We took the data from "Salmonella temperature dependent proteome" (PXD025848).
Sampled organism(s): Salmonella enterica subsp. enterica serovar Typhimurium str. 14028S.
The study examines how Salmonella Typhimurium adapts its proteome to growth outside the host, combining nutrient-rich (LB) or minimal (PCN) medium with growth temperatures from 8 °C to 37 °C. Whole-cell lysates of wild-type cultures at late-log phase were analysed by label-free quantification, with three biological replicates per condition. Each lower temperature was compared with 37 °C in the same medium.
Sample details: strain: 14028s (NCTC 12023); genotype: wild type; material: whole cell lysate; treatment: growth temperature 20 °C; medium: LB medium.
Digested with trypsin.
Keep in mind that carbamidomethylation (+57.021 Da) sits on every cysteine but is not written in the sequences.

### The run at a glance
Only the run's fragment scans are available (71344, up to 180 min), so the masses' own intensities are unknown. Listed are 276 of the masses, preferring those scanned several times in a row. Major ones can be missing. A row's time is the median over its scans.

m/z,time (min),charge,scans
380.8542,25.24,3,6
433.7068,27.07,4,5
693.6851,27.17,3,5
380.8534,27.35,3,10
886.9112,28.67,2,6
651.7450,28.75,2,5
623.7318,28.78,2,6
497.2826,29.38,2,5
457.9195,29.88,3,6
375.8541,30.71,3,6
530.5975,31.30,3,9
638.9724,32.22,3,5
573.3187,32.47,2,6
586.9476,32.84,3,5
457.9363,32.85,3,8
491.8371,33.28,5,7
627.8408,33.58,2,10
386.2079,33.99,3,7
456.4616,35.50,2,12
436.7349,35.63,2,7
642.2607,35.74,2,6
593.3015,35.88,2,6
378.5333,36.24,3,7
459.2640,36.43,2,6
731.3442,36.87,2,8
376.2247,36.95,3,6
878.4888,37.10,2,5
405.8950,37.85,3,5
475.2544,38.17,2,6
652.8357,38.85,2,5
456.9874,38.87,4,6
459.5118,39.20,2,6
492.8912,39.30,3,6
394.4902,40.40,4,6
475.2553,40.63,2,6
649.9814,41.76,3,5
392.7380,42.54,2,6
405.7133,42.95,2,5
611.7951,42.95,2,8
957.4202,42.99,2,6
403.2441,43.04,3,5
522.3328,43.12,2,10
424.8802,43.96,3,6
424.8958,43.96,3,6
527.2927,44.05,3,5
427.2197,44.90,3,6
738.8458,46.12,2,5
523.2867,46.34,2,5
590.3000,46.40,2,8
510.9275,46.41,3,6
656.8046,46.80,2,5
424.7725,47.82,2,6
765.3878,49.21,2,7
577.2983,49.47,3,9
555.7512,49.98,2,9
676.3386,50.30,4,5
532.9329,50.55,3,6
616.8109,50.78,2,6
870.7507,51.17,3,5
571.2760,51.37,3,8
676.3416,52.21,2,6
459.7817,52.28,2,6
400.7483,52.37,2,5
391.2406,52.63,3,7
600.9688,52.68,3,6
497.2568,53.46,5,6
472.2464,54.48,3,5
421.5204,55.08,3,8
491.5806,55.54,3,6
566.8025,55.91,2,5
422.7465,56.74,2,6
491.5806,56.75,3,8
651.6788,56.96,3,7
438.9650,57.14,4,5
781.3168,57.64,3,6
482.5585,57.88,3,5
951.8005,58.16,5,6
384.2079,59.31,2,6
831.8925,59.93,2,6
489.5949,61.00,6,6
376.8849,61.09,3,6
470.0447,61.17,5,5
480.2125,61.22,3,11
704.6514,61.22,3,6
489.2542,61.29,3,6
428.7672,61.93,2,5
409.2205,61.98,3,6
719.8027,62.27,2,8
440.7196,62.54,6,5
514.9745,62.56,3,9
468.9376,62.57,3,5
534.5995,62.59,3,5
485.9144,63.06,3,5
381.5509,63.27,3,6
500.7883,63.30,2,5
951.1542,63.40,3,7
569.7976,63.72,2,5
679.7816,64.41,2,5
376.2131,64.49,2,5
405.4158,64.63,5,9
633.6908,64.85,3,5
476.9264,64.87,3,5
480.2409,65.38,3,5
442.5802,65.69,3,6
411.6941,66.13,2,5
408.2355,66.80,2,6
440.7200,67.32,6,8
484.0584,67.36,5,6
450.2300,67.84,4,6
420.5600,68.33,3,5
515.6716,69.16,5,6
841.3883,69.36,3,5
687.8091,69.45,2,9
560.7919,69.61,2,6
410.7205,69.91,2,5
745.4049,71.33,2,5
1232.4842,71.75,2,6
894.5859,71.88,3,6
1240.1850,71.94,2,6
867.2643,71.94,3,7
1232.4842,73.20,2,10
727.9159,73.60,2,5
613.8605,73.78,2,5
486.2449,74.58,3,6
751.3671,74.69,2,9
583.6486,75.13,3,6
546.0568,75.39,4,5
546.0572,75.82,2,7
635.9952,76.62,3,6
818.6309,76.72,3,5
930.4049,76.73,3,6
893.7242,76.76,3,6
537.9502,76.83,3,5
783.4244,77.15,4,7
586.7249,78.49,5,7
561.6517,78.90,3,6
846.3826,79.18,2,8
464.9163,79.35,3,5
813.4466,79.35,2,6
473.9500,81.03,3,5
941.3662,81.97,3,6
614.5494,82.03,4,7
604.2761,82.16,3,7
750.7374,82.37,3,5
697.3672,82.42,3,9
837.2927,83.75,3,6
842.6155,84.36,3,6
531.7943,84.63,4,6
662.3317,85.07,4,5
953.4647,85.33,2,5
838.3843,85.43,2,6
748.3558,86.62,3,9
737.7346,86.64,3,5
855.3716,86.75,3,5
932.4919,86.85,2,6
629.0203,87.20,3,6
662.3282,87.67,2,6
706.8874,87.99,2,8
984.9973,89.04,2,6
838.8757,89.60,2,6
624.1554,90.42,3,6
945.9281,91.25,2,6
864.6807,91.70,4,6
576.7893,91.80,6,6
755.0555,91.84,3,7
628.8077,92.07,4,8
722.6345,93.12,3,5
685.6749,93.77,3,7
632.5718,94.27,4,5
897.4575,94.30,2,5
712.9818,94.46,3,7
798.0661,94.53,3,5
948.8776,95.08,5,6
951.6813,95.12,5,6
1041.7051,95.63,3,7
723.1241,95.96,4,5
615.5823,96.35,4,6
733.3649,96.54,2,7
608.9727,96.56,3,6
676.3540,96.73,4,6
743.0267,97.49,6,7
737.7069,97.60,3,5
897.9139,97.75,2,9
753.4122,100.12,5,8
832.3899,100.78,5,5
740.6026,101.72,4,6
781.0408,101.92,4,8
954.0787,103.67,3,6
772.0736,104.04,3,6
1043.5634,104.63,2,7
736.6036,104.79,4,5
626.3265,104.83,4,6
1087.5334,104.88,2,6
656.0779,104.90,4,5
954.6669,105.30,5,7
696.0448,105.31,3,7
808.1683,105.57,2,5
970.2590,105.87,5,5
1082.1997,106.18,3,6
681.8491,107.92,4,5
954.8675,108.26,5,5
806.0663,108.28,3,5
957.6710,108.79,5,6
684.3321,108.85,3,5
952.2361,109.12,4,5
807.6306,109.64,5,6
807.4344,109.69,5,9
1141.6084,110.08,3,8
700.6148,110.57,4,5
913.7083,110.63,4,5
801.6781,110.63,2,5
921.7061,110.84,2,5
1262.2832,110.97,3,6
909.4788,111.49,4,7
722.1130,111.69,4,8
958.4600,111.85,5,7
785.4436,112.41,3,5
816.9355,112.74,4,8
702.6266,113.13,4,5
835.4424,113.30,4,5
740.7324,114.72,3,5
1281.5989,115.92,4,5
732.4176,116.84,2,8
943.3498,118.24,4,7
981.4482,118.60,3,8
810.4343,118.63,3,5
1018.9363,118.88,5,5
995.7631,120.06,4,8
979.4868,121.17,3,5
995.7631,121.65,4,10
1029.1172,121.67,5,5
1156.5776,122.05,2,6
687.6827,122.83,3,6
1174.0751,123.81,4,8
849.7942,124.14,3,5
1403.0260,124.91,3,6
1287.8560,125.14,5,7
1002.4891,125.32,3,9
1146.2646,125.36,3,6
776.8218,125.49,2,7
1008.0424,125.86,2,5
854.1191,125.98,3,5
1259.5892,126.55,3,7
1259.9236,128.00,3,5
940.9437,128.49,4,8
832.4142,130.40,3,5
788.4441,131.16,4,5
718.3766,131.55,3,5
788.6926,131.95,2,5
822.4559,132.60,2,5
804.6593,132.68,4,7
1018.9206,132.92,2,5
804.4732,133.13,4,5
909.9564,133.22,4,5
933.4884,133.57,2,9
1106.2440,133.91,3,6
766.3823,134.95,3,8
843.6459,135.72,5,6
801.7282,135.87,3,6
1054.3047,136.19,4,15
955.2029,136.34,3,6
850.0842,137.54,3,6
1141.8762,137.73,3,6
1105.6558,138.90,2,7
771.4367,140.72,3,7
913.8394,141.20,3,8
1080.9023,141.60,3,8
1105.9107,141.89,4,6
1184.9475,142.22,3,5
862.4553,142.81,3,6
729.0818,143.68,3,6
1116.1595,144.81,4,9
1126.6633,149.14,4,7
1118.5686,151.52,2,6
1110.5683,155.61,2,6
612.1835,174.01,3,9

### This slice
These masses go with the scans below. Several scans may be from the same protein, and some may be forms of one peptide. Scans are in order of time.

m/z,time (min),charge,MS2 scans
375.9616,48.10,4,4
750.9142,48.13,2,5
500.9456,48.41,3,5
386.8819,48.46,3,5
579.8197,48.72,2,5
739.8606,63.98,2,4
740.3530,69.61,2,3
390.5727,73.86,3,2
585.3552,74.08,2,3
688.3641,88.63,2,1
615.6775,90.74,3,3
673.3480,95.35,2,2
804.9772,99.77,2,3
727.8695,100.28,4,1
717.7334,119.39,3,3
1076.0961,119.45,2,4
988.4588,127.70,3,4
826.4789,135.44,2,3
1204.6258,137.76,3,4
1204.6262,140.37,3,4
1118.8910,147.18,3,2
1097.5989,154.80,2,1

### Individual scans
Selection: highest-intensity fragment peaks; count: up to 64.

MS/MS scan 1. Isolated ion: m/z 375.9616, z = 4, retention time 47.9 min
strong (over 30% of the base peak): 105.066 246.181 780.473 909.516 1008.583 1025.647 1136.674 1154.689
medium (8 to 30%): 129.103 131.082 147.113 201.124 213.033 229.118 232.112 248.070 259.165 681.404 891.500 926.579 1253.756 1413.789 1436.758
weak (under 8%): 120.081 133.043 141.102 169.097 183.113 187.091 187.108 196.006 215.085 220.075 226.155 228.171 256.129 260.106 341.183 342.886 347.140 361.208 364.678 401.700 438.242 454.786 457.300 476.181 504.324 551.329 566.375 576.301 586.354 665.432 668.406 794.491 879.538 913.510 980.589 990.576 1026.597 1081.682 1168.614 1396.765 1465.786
Matched peaks:
147.11  y1 +K
246.18  y2 +V
361.21  y3 +D
586.35  y5 +PK
926.58  y8 +ARL
1025.65  y9 +V
1154.69  y10 +E
1253.76  y11 +V
1413.79  y12 +C
248.07  b2 +SC
347.14  b3 +V
476.18  b4 +E
401.70  b7 2+ +VAR
129.10  y1-H2O
228.17  y2-H2O
454.79  y8-H2O 2+
504.32  y9-H2O 2+
1136.67  y10-H2O
1396.77  y12-NH3
220.08  a2
201.12  internal VE-CO
226.16  internal PK
229.12  internal VE
232.11  internal CV-CO
260.11  internal CV
341.18  internal PKD
133.04  C(cam) immonium
Top hit: SCVEVARLPKDVK [99%]
From: 2-iminobutanoate/2-iminopropanoate deaminase (ridA, Q7CP78)

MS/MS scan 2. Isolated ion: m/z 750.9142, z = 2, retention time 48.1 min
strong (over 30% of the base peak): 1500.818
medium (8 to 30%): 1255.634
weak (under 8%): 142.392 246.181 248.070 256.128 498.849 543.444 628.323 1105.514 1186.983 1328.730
Matched peaks:
246.18  y2 +VK
248.07  b2 +SC
1255.63  b11
628.32  b11 2+
1500.82  precursor
Top hit: SCVEVARLPKDVK [60%]
From: 2-iminobutanoate/2-iminopropanoate deaminase (ridA, Q7CP78), if the peptide is right

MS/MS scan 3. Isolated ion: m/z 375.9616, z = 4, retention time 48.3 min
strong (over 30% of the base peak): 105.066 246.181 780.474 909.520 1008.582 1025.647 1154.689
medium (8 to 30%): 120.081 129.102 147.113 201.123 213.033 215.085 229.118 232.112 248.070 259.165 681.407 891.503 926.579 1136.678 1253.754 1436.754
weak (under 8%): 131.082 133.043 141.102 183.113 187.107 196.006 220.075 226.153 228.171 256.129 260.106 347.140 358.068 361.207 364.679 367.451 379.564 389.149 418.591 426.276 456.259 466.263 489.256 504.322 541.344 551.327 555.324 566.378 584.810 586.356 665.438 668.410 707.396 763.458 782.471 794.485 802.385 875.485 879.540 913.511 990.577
Same precursor as scan 1 and at about the same time. Shared peaks include that scan's y1, y2, y3, y5, y8, y9, y10 and y11.
Matched peaks:
147.11  y1 +K
246.18  y2 +V
361.21  y3 +D
586.36  y5 +PK
926.58  y8 +ARL
1025.65  y9 +V
1154.69  y10 +E
1253.75  y11 +V
418.59  y11 3+
707.40  y12 2+ +C
248.07  b2 +SC
347.14  b3 +V
802.39  b7
129.10  y1-H2O
228.17  y2-H2O
504.32  y9-H2O 2+
1136.68  y10-H2O
220.08  a2
201.12  internal VE-CO
226.15  internal PK
229.12  internal VE
232.11  internal CV-CO
260.11  internal CV
389.15  internal CVE
456.26  internal EVAR
133.04  C(cam) immonium
Top hit: SCVEVARLPKDVK [99%]
From: 2-iminobutanoate/2-iminopropanoate deaminase (ridA, Q7CP78)

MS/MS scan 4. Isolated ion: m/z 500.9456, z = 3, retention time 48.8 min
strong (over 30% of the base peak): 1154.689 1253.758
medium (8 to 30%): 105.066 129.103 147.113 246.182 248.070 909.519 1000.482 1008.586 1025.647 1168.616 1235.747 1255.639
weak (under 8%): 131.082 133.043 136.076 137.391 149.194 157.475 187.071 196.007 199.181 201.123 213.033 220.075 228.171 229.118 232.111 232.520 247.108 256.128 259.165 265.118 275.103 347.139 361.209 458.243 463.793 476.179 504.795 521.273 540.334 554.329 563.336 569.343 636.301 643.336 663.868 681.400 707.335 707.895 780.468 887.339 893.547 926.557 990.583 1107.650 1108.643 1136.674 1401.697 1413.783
The same neutral mass as scan 1, in a different charge state. Shared peaks include that scan's b4, y1, y2, y3, y9, y10, y11 and y12.
Matched peaks:
147.11  y1 +K
246.18  y2 +V
361.21  y3 +D
463.79  y8 2+
1025.65  y9 +V
1154.69  y10 +E
1253.76  y11 +V
1413.78  y12 +C
248.07  b2 +SC
347.14  b3 +V
476.18  b4 +E
458.24  b8 2+
1255.64  b11 +PKD
129.10  y1-H2O
228.17  y2-H2O
1136.67  y10-H2O
1235.75  y11-H2O
220.08  a2
201.12  internal VE-CO
229.12  internal VE
133.04  C(cam) immonium
Top hit: SCVEVARLPKDVK [99%]
From: 2-iminobutanoate/2-iminopropanoate deaminase (ridA, Q7CP78)

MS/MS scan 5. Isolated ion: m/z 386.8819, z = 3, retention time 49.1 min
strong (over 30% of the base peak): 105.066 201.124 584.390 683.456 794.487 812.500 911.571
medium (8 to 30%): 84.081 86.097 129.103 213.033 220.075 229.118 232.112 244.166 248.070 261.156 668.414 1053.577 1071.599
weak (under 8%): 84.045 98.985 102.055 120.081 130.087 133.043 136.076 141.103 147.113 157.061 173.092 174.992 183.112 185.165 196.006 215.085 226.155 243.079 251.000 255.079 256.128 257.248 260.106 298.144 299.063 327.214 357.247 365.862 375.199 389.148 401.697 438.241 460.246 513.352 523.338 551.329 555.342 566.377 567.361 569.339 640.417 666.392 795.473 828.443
Compared with scan 4, this peptide measures about 342.19 Da lighter. Shared peaks include scan 4's b2 and y1. Moved by the same mass: that scan's y9 to 683.46 (y6 here), y10 to 812.50 (y7 here), y11 to 911.57 (y8 here), y12 to 1071.60 (y9 here).
Matched peaks:
147.11  y1 +K
244.17  y2 +P
357.25  y3 +L
513.35  y4 +R
584.39  y5 +A
683.46  y6 +V
812.50  y7 +E
911.57  y8 +V
1071.60  y9 +C
248.07  b2 +SC
401.70  b7 2+
129.10  y1-H2O
130.09  y1-NH3
226.16  y2-H2O
567.36  y5-NH3
794.49  y7-H2O
795.47  y7-NH3
220.08  a2
201.12  internal VE-CO
229.12  internal VE
232.11  internal CV-CO
260.11  internal CV
327.21  internal VAR
389.15  internal CVE
84.05  E-H2O immonium
84.08  K-NH3 immonium
86.10  L/I immonium
102.06  E immonium
133.04  C(cam) immonium
Top hit: SCVEVARLPK [99%]
From: 2-iminobutanoate/2-iminopropanoate deaminase (ridA, Q7CP78)

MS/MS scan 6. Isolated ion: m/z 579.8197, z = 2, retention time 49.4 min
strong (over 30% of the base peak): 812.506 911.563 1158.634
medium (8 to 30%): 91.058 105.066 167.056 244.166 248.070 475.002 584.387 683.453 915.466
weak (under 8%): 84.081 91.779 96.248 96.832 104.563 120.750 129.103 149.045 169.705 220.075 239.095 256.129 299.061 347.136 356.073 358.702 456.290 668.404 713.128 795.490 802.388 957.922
The same neutral mass as scan 5, in a different charge state and at about the same time. The peaks in common include scan 5's b2, y2, y5, y6, y7 and y8.
Matched peaks:
244.17  y2 +PK
584.39  y5 +ARL
683.45  y6 +V
812.51  y7 +E
911.56  y8 +V
456.29  y8 2+
248.07  b2 +SC
347.14  b3 +V
802.39  b7
915.47  b8 +L
129.10  y1-H2O
220.08  a2
1158.63  precursor
84.08  K-NH3 immonium
Top hit: SCVEVARLPK [99%]
From: 2-iminobutanoate/2-iminopropanoate deaminase (ridA, Q7CP78)

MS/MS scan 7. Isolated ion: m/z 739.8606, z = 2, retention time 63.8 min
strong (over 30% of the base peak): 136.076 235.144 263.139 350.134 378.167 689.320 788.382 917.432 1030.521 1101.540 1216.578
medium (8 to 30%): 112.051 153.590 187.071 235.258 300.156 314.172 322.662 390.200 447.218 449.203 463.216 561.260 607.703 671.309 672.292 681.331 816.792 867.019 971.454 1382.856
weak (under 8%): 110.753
Matched peaks:
390.20  y3 +NEK
447.22  y4 +G
561.26  y5 +N
689.32  y6 +Q
788.38  y7 +V
917.43  y8 +E
1030.52  y9 +L
1101.54  y10 +A
1216.58  y11 +D
263.14  b2 +VY
378.17  b3 +D
449.20  b4 +A
671.31  y6-H2O
672.29  y6-NH3
681.33  y12-H2O 2+
235.14  a2
187.07  internal DA
300.16  internal DAL
314.17  internal ALE
350.13  internal YDA
463.22  internal YDAL
136.08  Y immonium
Top hit: VYDALEVQNGNEK [99%]
From: ATP synthase subunit beta (atpD, Q7CPE2)

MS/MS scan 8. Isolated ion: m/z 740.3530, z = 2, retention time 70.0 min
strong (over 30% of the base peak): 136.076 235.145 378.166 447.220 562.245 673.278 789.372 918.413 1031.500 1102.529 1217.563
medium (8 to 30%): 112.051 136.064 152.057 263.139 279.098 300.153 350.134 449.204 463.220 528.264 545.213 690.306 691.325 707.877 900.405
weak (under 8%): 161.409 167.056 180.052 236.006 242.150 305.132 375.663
Against scan 7, this peptide measures about 0.98 Da heavier. Shared peaks include that scan's b2, b3, b4 and y4. Moved by the same mass: that scan's y5 to 562.25, y6 to 690.31, y7 to 789.37, y8 to 918.41, y9 to 1031.50.
Matched peaks:
447.22  y4
562.25  y5 +N[Deamidated]
690.31  y6 +Q
789.37  y7 +V
918.41  y8 +E
1031.50  y9 +L
1102.53  y10 +A
1217.56  y11 +D
263.14  b2 +VY
378.17  b3 +D
449.20  b4 +A
691.33  b6 +LE
673.28  y6-NH3
900.41  y8-H2O
235.15  a2
279.10  internal YD
300.15  internal DAL
350.13  internal YDA
463.22  internal YDAL
136.08  Y immonium
Top hit: VYDALEVQN[Deamidated]GNEK [98%]
From: ATP synthase subunit beta (atpD, Q7CPE2)

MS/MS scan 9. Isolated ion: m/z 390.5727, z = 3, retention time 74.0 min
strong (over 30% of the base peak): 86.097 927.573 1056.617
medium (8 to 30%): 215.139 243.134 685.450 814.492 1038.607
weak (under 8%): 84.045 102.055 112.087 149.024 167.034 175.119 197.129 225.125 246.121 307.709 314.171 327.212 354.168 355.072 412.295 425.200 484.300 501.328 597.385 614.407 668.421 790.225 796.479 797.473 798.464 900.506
Matched peaks:
175.12  y1 +R
501.33  y4 +AVR
614.41  y5 +I
307.71  y5 2+
685.45  y6 +A
814.49  y7 +E
927.57  y8 +I
1056.62  y9 +E
243.13  b2 +IE
484.30  y4-NH3
597.39  y5-NH3
668.42  y6-NH3
796.48  y7-H2O
1038.61  y9-H2O
225.13  b2-H2O
215.14  a2
314.17  internal IEA
327.21  internal AVR
84.05  E-H2O immonium
86.10  L/I immonium
102.06  E immonium
112.09  R-NH3 immonium
Top hit: IEIEAIAVRR [99%]
From: 2-iminobutanoate/2-iminopropanoate deaminase (ridA, Q7CP78)

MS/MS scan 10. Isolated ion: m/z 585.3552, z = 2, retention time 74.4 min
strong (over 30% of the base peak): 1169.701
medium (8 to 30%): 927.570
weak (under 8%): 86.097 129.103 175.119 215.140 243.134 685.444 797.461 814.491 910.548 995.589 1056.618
The same neutral mass as scan 9, at another charge and at about the same time. The peaks in common include that scan's b2, y1, y6, y7, y8 and y9.
Matched peaks:
175.12  y1 +R
685.44  y6
814.49  y7 +E
927.57  y8 +I
1056.62  y9 +E
243.13  b2 +IE
995.59  b9
797.46  y7-NH3
910.55  y8-NH3
215.14  a2
1169.70  precursor
86.10  L/I immonium
Top hit: IEIEAIAVRR [99%]
From: 2-iminobutanoate/2-iminopropanoate deaminase (ridA, Q7CP78)

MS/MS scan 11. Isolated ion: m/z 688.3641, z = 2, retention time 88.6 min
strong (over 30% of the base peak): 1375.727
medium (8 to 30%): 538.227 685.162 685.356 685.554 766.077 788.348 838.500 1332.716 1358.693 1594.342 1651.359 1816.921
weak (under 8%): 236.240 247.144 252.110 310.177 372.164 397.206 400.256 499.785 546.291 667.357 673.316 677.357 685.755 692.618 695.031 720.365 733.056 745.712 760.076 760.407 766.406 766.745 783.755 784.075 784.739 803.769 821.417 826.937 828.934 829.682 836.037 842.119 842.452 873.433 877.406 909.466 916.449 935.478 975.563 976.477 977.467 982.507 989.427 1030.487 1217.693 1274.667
Matched peaks:
400.26  y4
838.50  y8
975.56  y9 +H
1217.69  y11 +LE
538.23  b4
877.41  b7 +PIE
976.48  b8 +V
1375.73  precursor
Top hit: [Carbamyl]-DLEHPIEVPVGK [35%]
From: ATP synthase subunit beta (atpD, Q7CPE2), if the peptide is right

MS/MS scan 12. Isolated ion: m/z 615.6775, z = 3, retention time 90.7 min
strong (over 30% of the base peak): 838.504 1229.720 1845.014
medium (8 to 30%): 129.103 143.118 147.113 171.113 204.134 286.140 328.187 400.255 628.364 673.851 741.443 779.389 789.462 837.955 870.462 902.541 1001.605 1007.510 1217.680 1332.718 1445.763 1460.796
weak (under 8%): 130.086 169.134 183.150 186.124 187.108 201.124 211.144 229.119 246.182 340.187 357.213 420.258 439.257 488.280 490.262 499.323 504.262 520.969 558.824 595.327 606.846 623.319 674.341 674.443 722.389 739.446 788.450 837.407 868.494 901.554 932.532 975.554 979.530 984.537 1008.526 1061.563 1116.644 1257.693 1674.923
Matched peaks:
147.11  y1 +K
204.13  y2 +G
400.26  y4 +PV
499.32  y5 +V
628.36  y6 +E
741.44  y7 +I
838.50  y8 +P
975.55  y9 +H
488.28  y9 2+
1217.68  y11 +LE
1332.72  y12 +D
1460.80  y13 +K
1674.92  y15 +DV
837.96  y15 2+
171.11  b2 +GL
286.14  b3 +D
870.46  b8
1007.51  b9 +H
504.26  b9 2+
673.85  b12 2+ +PIE
1445.76  b13 +V
129.10  y1-H2O
130.09  y1-NH3
186.12  y2-H2O
187.11  y2-NH3
722.39  y13-NH3 2+
143.12  a2
1845.01  precursor
183.15  internal PI-CO
201.12  internal LD-CO
211.14  internal PI
229.12  internal LD
328.19  internal LDV
340.19  internal PIE
357.21  internal KDL
439.26  internal PIEV
Top hit: GLDVKDLEHPIEVPVGK [99%]
From: ATP synthase subunit beta (atpD, Q7CPE2)

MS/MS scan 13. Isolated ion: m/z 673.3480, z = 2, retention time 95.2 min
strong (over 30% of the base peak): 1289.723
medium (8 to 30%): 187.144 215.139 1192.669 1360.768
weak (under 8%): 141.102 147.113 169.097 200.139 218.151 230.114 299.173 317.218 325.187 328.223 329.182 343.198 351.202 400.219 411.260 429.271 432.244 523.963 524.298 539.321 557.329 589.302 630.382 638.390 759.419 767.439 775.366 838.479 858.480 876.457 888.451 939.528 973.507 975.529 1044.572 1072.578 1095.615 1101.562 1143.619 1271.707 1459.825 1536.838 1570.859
Matched peaks:
147.11  y1 +K
589.30  y5
775.37  y7 +GE
888.45  y8 +L
1101.56  y10 +NV
Top hit: IMNVLGEPVDMK [90%]
From: ATP synthase subunit beta (atpD, Q7CPE2)
Further peaks fit a co-eluting peptide: TLLTQVAPPGVTAHVVDVAK, 3+, precursor 672.72. Ions: b2 215.14, y2 218.15, y3 317.22, b3 328.22, b4 429.27, y4 432.24, b5 557.33, y6 630.38, y7 767.44, y8 838.48, y9 939.53, y11 1095.62, y12 1192.67, y13 1289.72, y14 1360.77, y15 1459.83

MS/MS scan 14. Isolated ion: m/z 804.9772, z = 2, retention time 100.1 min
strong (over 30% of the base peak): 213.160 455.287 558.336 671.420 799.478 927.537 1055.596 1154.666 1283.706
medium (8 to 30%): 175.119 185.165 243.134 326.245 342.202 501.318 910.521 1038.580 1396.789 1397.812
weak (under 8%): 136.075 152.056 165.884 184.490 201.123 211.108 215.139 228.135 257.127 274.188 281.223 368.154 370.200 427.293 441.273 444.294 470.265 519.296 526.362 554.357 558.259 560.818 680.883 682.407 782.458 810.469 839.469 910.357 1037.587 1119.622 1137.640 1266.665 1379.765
Matched peaks:
175.12  y1 +R
274.19  y2 +V
444.29  y4 +GI
501.32  y5 +G
558.34  y6 +G
671.42  y7 +L
799.48  y8 +Q
927.54  y9 +Q
1055.60  y10 +Q
1154.67  y11 +V
1283.71  y12 +E
1396.79  y13 +L
213.16  b2 +LV
326.25  b3 +L
455.29  b4 +E
554.36  b5 +V
682.41  b6 +Q
810.47  b7 +Q
782.46  y8-NH3
1137.64  y11-NH3
1379.77  y13-NH3
185.17  a2
427.29  a4
526.36  a5
215.14  internal LE-CO
228.14  internal VQ
243.13  internal LE
257.13  internal QQ
342.20  internal VLE
441.27  internal VLEV
Top hit: LVLEVQQQLGGGIVR [99%]
From: ATP synthase subunit beta (atpD, Q7CPE2)

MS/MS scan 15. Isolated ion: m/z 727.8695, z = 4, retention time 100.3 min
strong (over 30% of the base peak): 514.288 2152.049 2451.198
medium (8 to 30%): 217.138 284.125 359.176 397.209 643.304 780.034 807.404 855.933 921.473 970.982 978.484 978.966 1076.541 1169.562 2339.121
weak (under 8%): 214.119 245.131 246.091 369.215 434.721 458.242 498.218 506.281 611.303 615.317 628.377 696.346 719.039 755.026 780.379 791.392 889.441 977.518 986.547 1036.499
Matched peaks:
791.39  y13 2+
978.48  y16 2+ +DMK
2152.05  y18 +PV
1076.54  y18 2+
1169.56  y20 2+ +GE
780.03  y20 3+
2451.20  y21 +L
245.13  b2 +IM
359.18  b3 +N
458.24  b4 +V
217.14  a2
214.12  internal NV
246.09  internal MN
284.13  internal GEP
397.21  internal LGEP
Top hit: IMNVLGEPVDMKGEIGEEERWAIHR [90%]
From: ATP synthase subunit beta (atpD, Q7CPE2)

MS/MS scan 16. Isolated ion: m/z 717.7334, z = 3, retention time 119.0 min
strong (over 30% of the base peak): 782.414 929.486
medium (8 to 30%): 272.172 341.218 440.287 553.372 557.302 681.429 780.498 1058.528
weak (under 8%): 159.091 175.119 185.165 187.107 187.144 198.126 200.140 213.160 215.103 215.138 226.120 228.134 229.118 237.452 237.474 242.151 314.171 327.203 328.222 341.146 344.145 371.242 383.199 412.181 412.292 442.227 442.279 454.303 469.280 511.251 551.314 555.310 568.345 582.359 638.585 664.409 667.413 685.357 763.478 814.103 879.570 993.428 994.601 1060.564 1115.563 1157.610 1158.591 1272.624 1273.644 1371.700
Matched peaks:
175.12  y1 +R
272.17  y2 +P
371.24  y3 +V
442.28  y4 +A
557.30  y5 +D
685.36  y6 +Q
782.41  y7 +P
929.49  y8 +F
1058.53  y9 +E
1157.61  y10 +V
1272.62  y11 +D
1371.70  y12 +V
213.16  b2 +IV
341.22  b3 +Q
440.29  b4 +V
553.37  b5 +I
681.43  b7 +GA
780.50  b8 +V
879.57  b9 +V
994.60  b10 +D
383.20  y7-NH3 2+
664.41  b7-NH3
763.48  b8-NH3
185.17  a2
412.29  a4
187.11  internal VD-CO
198.13  internal PQ-CO
200.14  internal VQ-CO
215.10  internal VD
226.12  internal PQ
228.13  internal VQ
229.12  internal VE
242.15  internal IGA
314.17  internal VVD
327.20  internal VQV
341.15  internal PQD
344.15  internal DVE
412.18  internal PQDA
511.25  internal PQDAV
Top hit: IVQVIGAVVDVEFPQDAVPR [99%]
From: ATP synthase subunit beta (atpD, Q7CPE2)

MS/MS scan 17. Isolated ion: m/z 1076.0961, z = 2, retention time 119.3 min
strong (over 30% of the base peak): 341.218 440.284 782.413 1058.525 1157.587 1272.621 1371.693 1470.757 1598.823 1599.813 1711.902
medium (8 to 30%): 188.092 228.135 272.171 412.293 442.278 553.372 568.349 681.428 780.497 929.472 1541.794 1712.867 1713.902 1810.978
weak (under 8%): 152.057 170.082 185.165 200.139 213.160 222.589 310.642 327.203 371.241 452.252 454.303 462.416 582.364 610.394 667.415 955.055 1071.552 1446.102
The same neutral mass as scan 16, in a different charge state and at about the same time. Recurring here: scan 16's y3, y4, y7, y8, y9, y10, y11 and y12.
Matched peaks:
272.17  y2 +PR
371.24  y3 +V
442.28  y4 +A
782.41  y7 +PQD
929.47  y8 +F
1058.53  y9 +E
1157.59  y10 +V
1272.62  y11 +D
1371.69  y12 +V
1470.76  y13 +V
1541.79  y14 +A
1598.82  y15 +G
1711.90  y16 +I
1810.98  y17 +V
213.16  b2 +IV
341.22  b3 +Q
440.28  b4 +V
553.37  b5 +I
610.39  b6 +G
681.43  b7 +A
780.50  b8 +V
185.17  a2
412.29  a4
200.14  internal VQ-CO
228.14  internal VQ
327.20  internal VQV
1599.81  y15 M+1
Top hit: IVQVIGAVVDVEFPQDAVPR [99%]
From: ATP synthase subunit beta (atpD, Q7CPE2)

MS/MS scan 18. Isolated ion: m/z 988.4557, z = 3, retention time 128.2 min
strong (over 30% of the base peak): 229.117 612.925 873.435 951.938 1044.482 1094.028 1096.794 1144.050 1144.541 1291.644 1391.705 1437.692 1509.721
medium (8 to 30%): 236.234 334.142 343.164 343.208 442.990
Matched peaks:
343.21  y3 +PAR
1144.54  y10
1509.72  y13 +AFF
951.94  y16 2+ +TYE
1044.48  y18 2+ +NA
1094.03  y19 2+ +V
229.12  b2 +DL
343.16  b3 +N
334.14  internal DFA
Top hit: DLNDFATVNATYEAFFTEHN[Deamidated]ATFPAR [70%]
From: 2-iminobutanoate/2-iminopropanoate deaminase (ridA, Q7CP78), if the peptide is right

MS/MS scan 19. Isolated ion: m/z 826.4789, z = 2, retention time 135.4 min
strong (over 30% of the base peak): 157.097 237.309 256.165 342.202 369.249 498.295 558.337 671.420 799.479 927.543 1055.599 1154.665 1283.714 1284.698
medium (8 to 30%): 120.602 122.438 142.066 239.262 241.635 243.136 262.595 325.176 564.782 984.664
Compared with scan 14, this peptide measures about 43.00 Da heavier. Recurring here: that scan's y6, y7, y8, y9, y10, y11 and y12. Shifted by that mass: scan 14's b2 to 256.17, b3 to 369.25, b4 to 498.30.
Matched peaks:
558.34  y6
671.42  y7 +L
799.48  y8 +Q
927.54  y9 +Q
1055.60  y10 +Q
1154.67  y11 +V
1283.71  y12 +E
157.10  b1 +[Carbamyl]-L
256.17  b2 +V
369.25  b3 +L
498.30  b4 +E
243.14  internal LE
342.20  internal VLE
Top hit: [Carbamyl]-LVLEVQQQLGGGIVR [90%]
From: ATP synthase subunit beta (atpD, Q7CPE2)

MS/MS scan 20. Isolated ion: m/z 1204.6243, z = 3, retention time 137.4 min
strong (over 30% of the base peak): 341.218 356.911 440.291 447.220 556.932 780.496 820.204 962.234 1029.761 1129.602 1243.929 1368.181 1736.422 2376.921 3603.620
Relative to scan 16, the neutral mass is about 1460.67 Da heavier. The peaks in common include that scan's b3, b4 and b8.
Matched peaks:
447.22  y4
341.22  b3 +IVQ
440.29  b4 +V
780.50  b8
Top hit: IVQVIGAVVDVEFPQDAVPRVYDALEVQN[Deamidated]GNEK [55%]
From: ATP synthase subunit beta (atpD, Q7CPE2), if the peptide is right

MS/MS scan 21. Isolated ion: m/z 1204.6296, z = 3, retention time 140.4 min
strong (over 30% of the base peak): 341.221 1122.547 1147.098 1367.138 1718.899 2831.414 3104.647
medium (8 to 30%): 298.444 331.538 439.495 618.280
Matched peaks:
1367.14  y24 2+
341.22  b3 +IVQ
Top hit: IVQVIGAVVDVEFPQDAVPRVYDALEVQN[Deamidated]GNEK [40%] or IVQVIGAVVDVEFPQDAVPRVYDALEVQNGN[Deamidated]EK [5%] or IVQVIGAVVDVEFPQDAVPRVYDALEVQNGNEK with an M+1 precursor [5%]
From: ATP synthase subunit beta (atpD, Q7CPE2), if the peptide is right

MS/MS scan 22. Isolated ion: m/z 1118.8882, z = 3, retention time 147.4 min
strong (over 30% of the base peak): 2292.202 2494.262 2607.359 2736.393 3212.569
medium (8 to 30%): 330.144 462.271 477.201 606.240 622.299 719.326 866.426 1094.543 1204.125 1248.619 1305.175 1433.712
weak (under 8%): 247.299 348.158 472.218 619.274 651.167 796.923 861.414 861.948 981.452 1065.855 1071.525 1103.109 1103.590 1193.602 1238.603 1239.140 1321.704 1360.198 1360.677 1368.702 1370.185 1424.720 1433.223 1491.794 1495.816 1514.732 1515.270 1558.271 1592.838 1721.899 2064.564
Matched peaks:
462.27  y4
622.30  y5 +C
866.43  y7 +LM
981.45  y8 +D
1094.54  y9 +I
1193.60  y10 +V
1321.70  y11 +K
1491.79  y13 +GI
1592.84  y14 +T
796.92  y14 2+
1721.90  y15 +E
2292.20  y20
1204.13  y21 2+ +N[Deamidated]
2494.26  y22 +S
2607.36  y23 +L
2736.39  y24 +E
1368.70  y24 2+
1433.22  y25 2+ +E
1514.73  y26 2+ +Y
1558.27  y27 2+ +S
3212.57  y28 +P
1071.53  y28 3+
619.27  b6
861.41  b8 +EL
1238.60  y22-H2O 2+
1239.14  y22-NH3 2+
1360.20  y24-NH3 2+
1424.72  y25-NH3 2+
472.22  b5-H2O
330.14  internal PSY-H2O
348.16  internal PSY
477.20  internal PSYE
606.24  internal PSYEE
719.33  internal PSYEEL
Top hit: AAPSYEELSN[Deamidated]SQELLETGIKVIDLMCPFAK [60%] or AAPSYEELSNSQ[Deamidated]ELLETGIKVIDLMCPFAK [25%]
From: ATP synthase subunit beta (atpD, Q7CPE2)

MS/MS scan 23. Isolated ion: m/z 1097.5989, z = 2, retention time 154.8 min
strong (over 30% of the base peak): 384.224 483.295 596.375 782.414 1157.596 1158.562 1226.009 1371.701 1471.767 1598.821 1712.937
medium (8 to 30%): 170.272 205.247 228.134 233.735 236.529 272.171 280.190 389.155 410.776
Matched peaks:
272.17  y2 +PR
782.41  y7
1157.60  y10 +VEF
1371.70  y12 +VD
1598.82  y15 +GAV
384.22  b3 +[Carbamyl]-IVQ
483.30  b4 +V
596.38  b5 +I
228.13  internal VQ
Top hit: [Carbamyl]-IVQVIGAVVDVEFPQDAVPR [40%]
From: ATP synthase subunit beta (atpD, Q7CPE2), if the peptide is right

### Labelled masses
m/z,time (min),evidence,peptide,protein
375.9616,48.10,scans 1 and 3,SCVEVARLPKDVK,ridA
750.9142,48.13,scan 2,SCVEVARLPKDVK (uncertain),"ridA, if the peptide is right"
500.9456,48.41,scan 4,SCVEVARLPKDVK,ridA
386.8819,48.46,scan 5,SCVEVARLPK,ridA
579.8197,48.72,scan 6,SCVEVARLPK,ridA
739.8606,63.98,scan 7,VYDALEVQNGNEK,atpD
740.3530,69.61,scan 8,VYDALEVQN[Deamidated]GNEK,atpD
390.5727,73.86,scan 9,IEIEAIAVRR,ridA
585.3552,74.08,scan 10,IEIEAIAVRR,ridA
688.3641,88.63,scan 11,[Carbamyl]-DLEHPIEVPVGK (only a guess),"atpD, if the peptide is right"
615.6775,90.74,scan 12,GLDVKDLEHPIEVPVGK,atpD
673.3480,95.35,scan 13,IMNVLGEPVDMK,atpD
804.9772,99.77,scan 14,LVLEVQQQLGGGIVR,atpD
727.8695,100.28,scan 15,IMNVLGEPVDMKGEIGEEERWAIHR,atpD
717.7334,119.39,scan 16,IVQVIGAVVDVEFPQDAVPR,atpD
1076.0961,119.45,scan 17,IVQVIGAVVDVEFPQDAVPR,atpD
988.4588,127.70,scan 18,DLNDFATVNATYEAFFTEHN[Deamidated]ATFPAR (uncertain),"ridA, if the peptide is right"
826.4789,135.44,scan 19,[Carbamyl]-LVLEVQQQLGGGIVR,atpD
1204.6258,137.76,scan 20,IVQVIGAVVDVEFPQDAVPRVYDALEVQN[Deamidated]GNEK (uncertain),"atpD, if the peptide is right"
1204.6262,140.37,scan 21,IVQVIGAVVDVEFPQDAVPRVYDALEVQN[Deamidated]GNEK (only a guess),"atpD, if the peptide is right"
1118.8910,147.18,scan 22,AAPSYEELSN[Deamidated]SQELLETGIKVIDLMCPFAK (site uncertain),atpD
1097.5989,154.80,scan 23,[Carbamyl]-IVQVIGAVVDVEFPQDAVPR (only a guess),"atpD, if the peptide is right"

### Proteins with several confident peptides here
- Scans 1, 3, 4, 5, 6, 9 and 10: 3 peptides of 2-iminobutanoate/2-iminopropanoate deaminase (ridA, Q7CP78). These scans cover residues 106-128 of its 128 residues. Scans 2 and 18 may belong here too.
- Scans 7, 8, 12, 13, 14, 15, 16, 17, 19 and 22: 7 peptides of ATP synthase subunit beta (atpD, Q7CPE2). These scans cover residues 6-53, 66-82 and 88-142 of its 460 residues. Scans 11, 20, 21 and 23 may belong here too.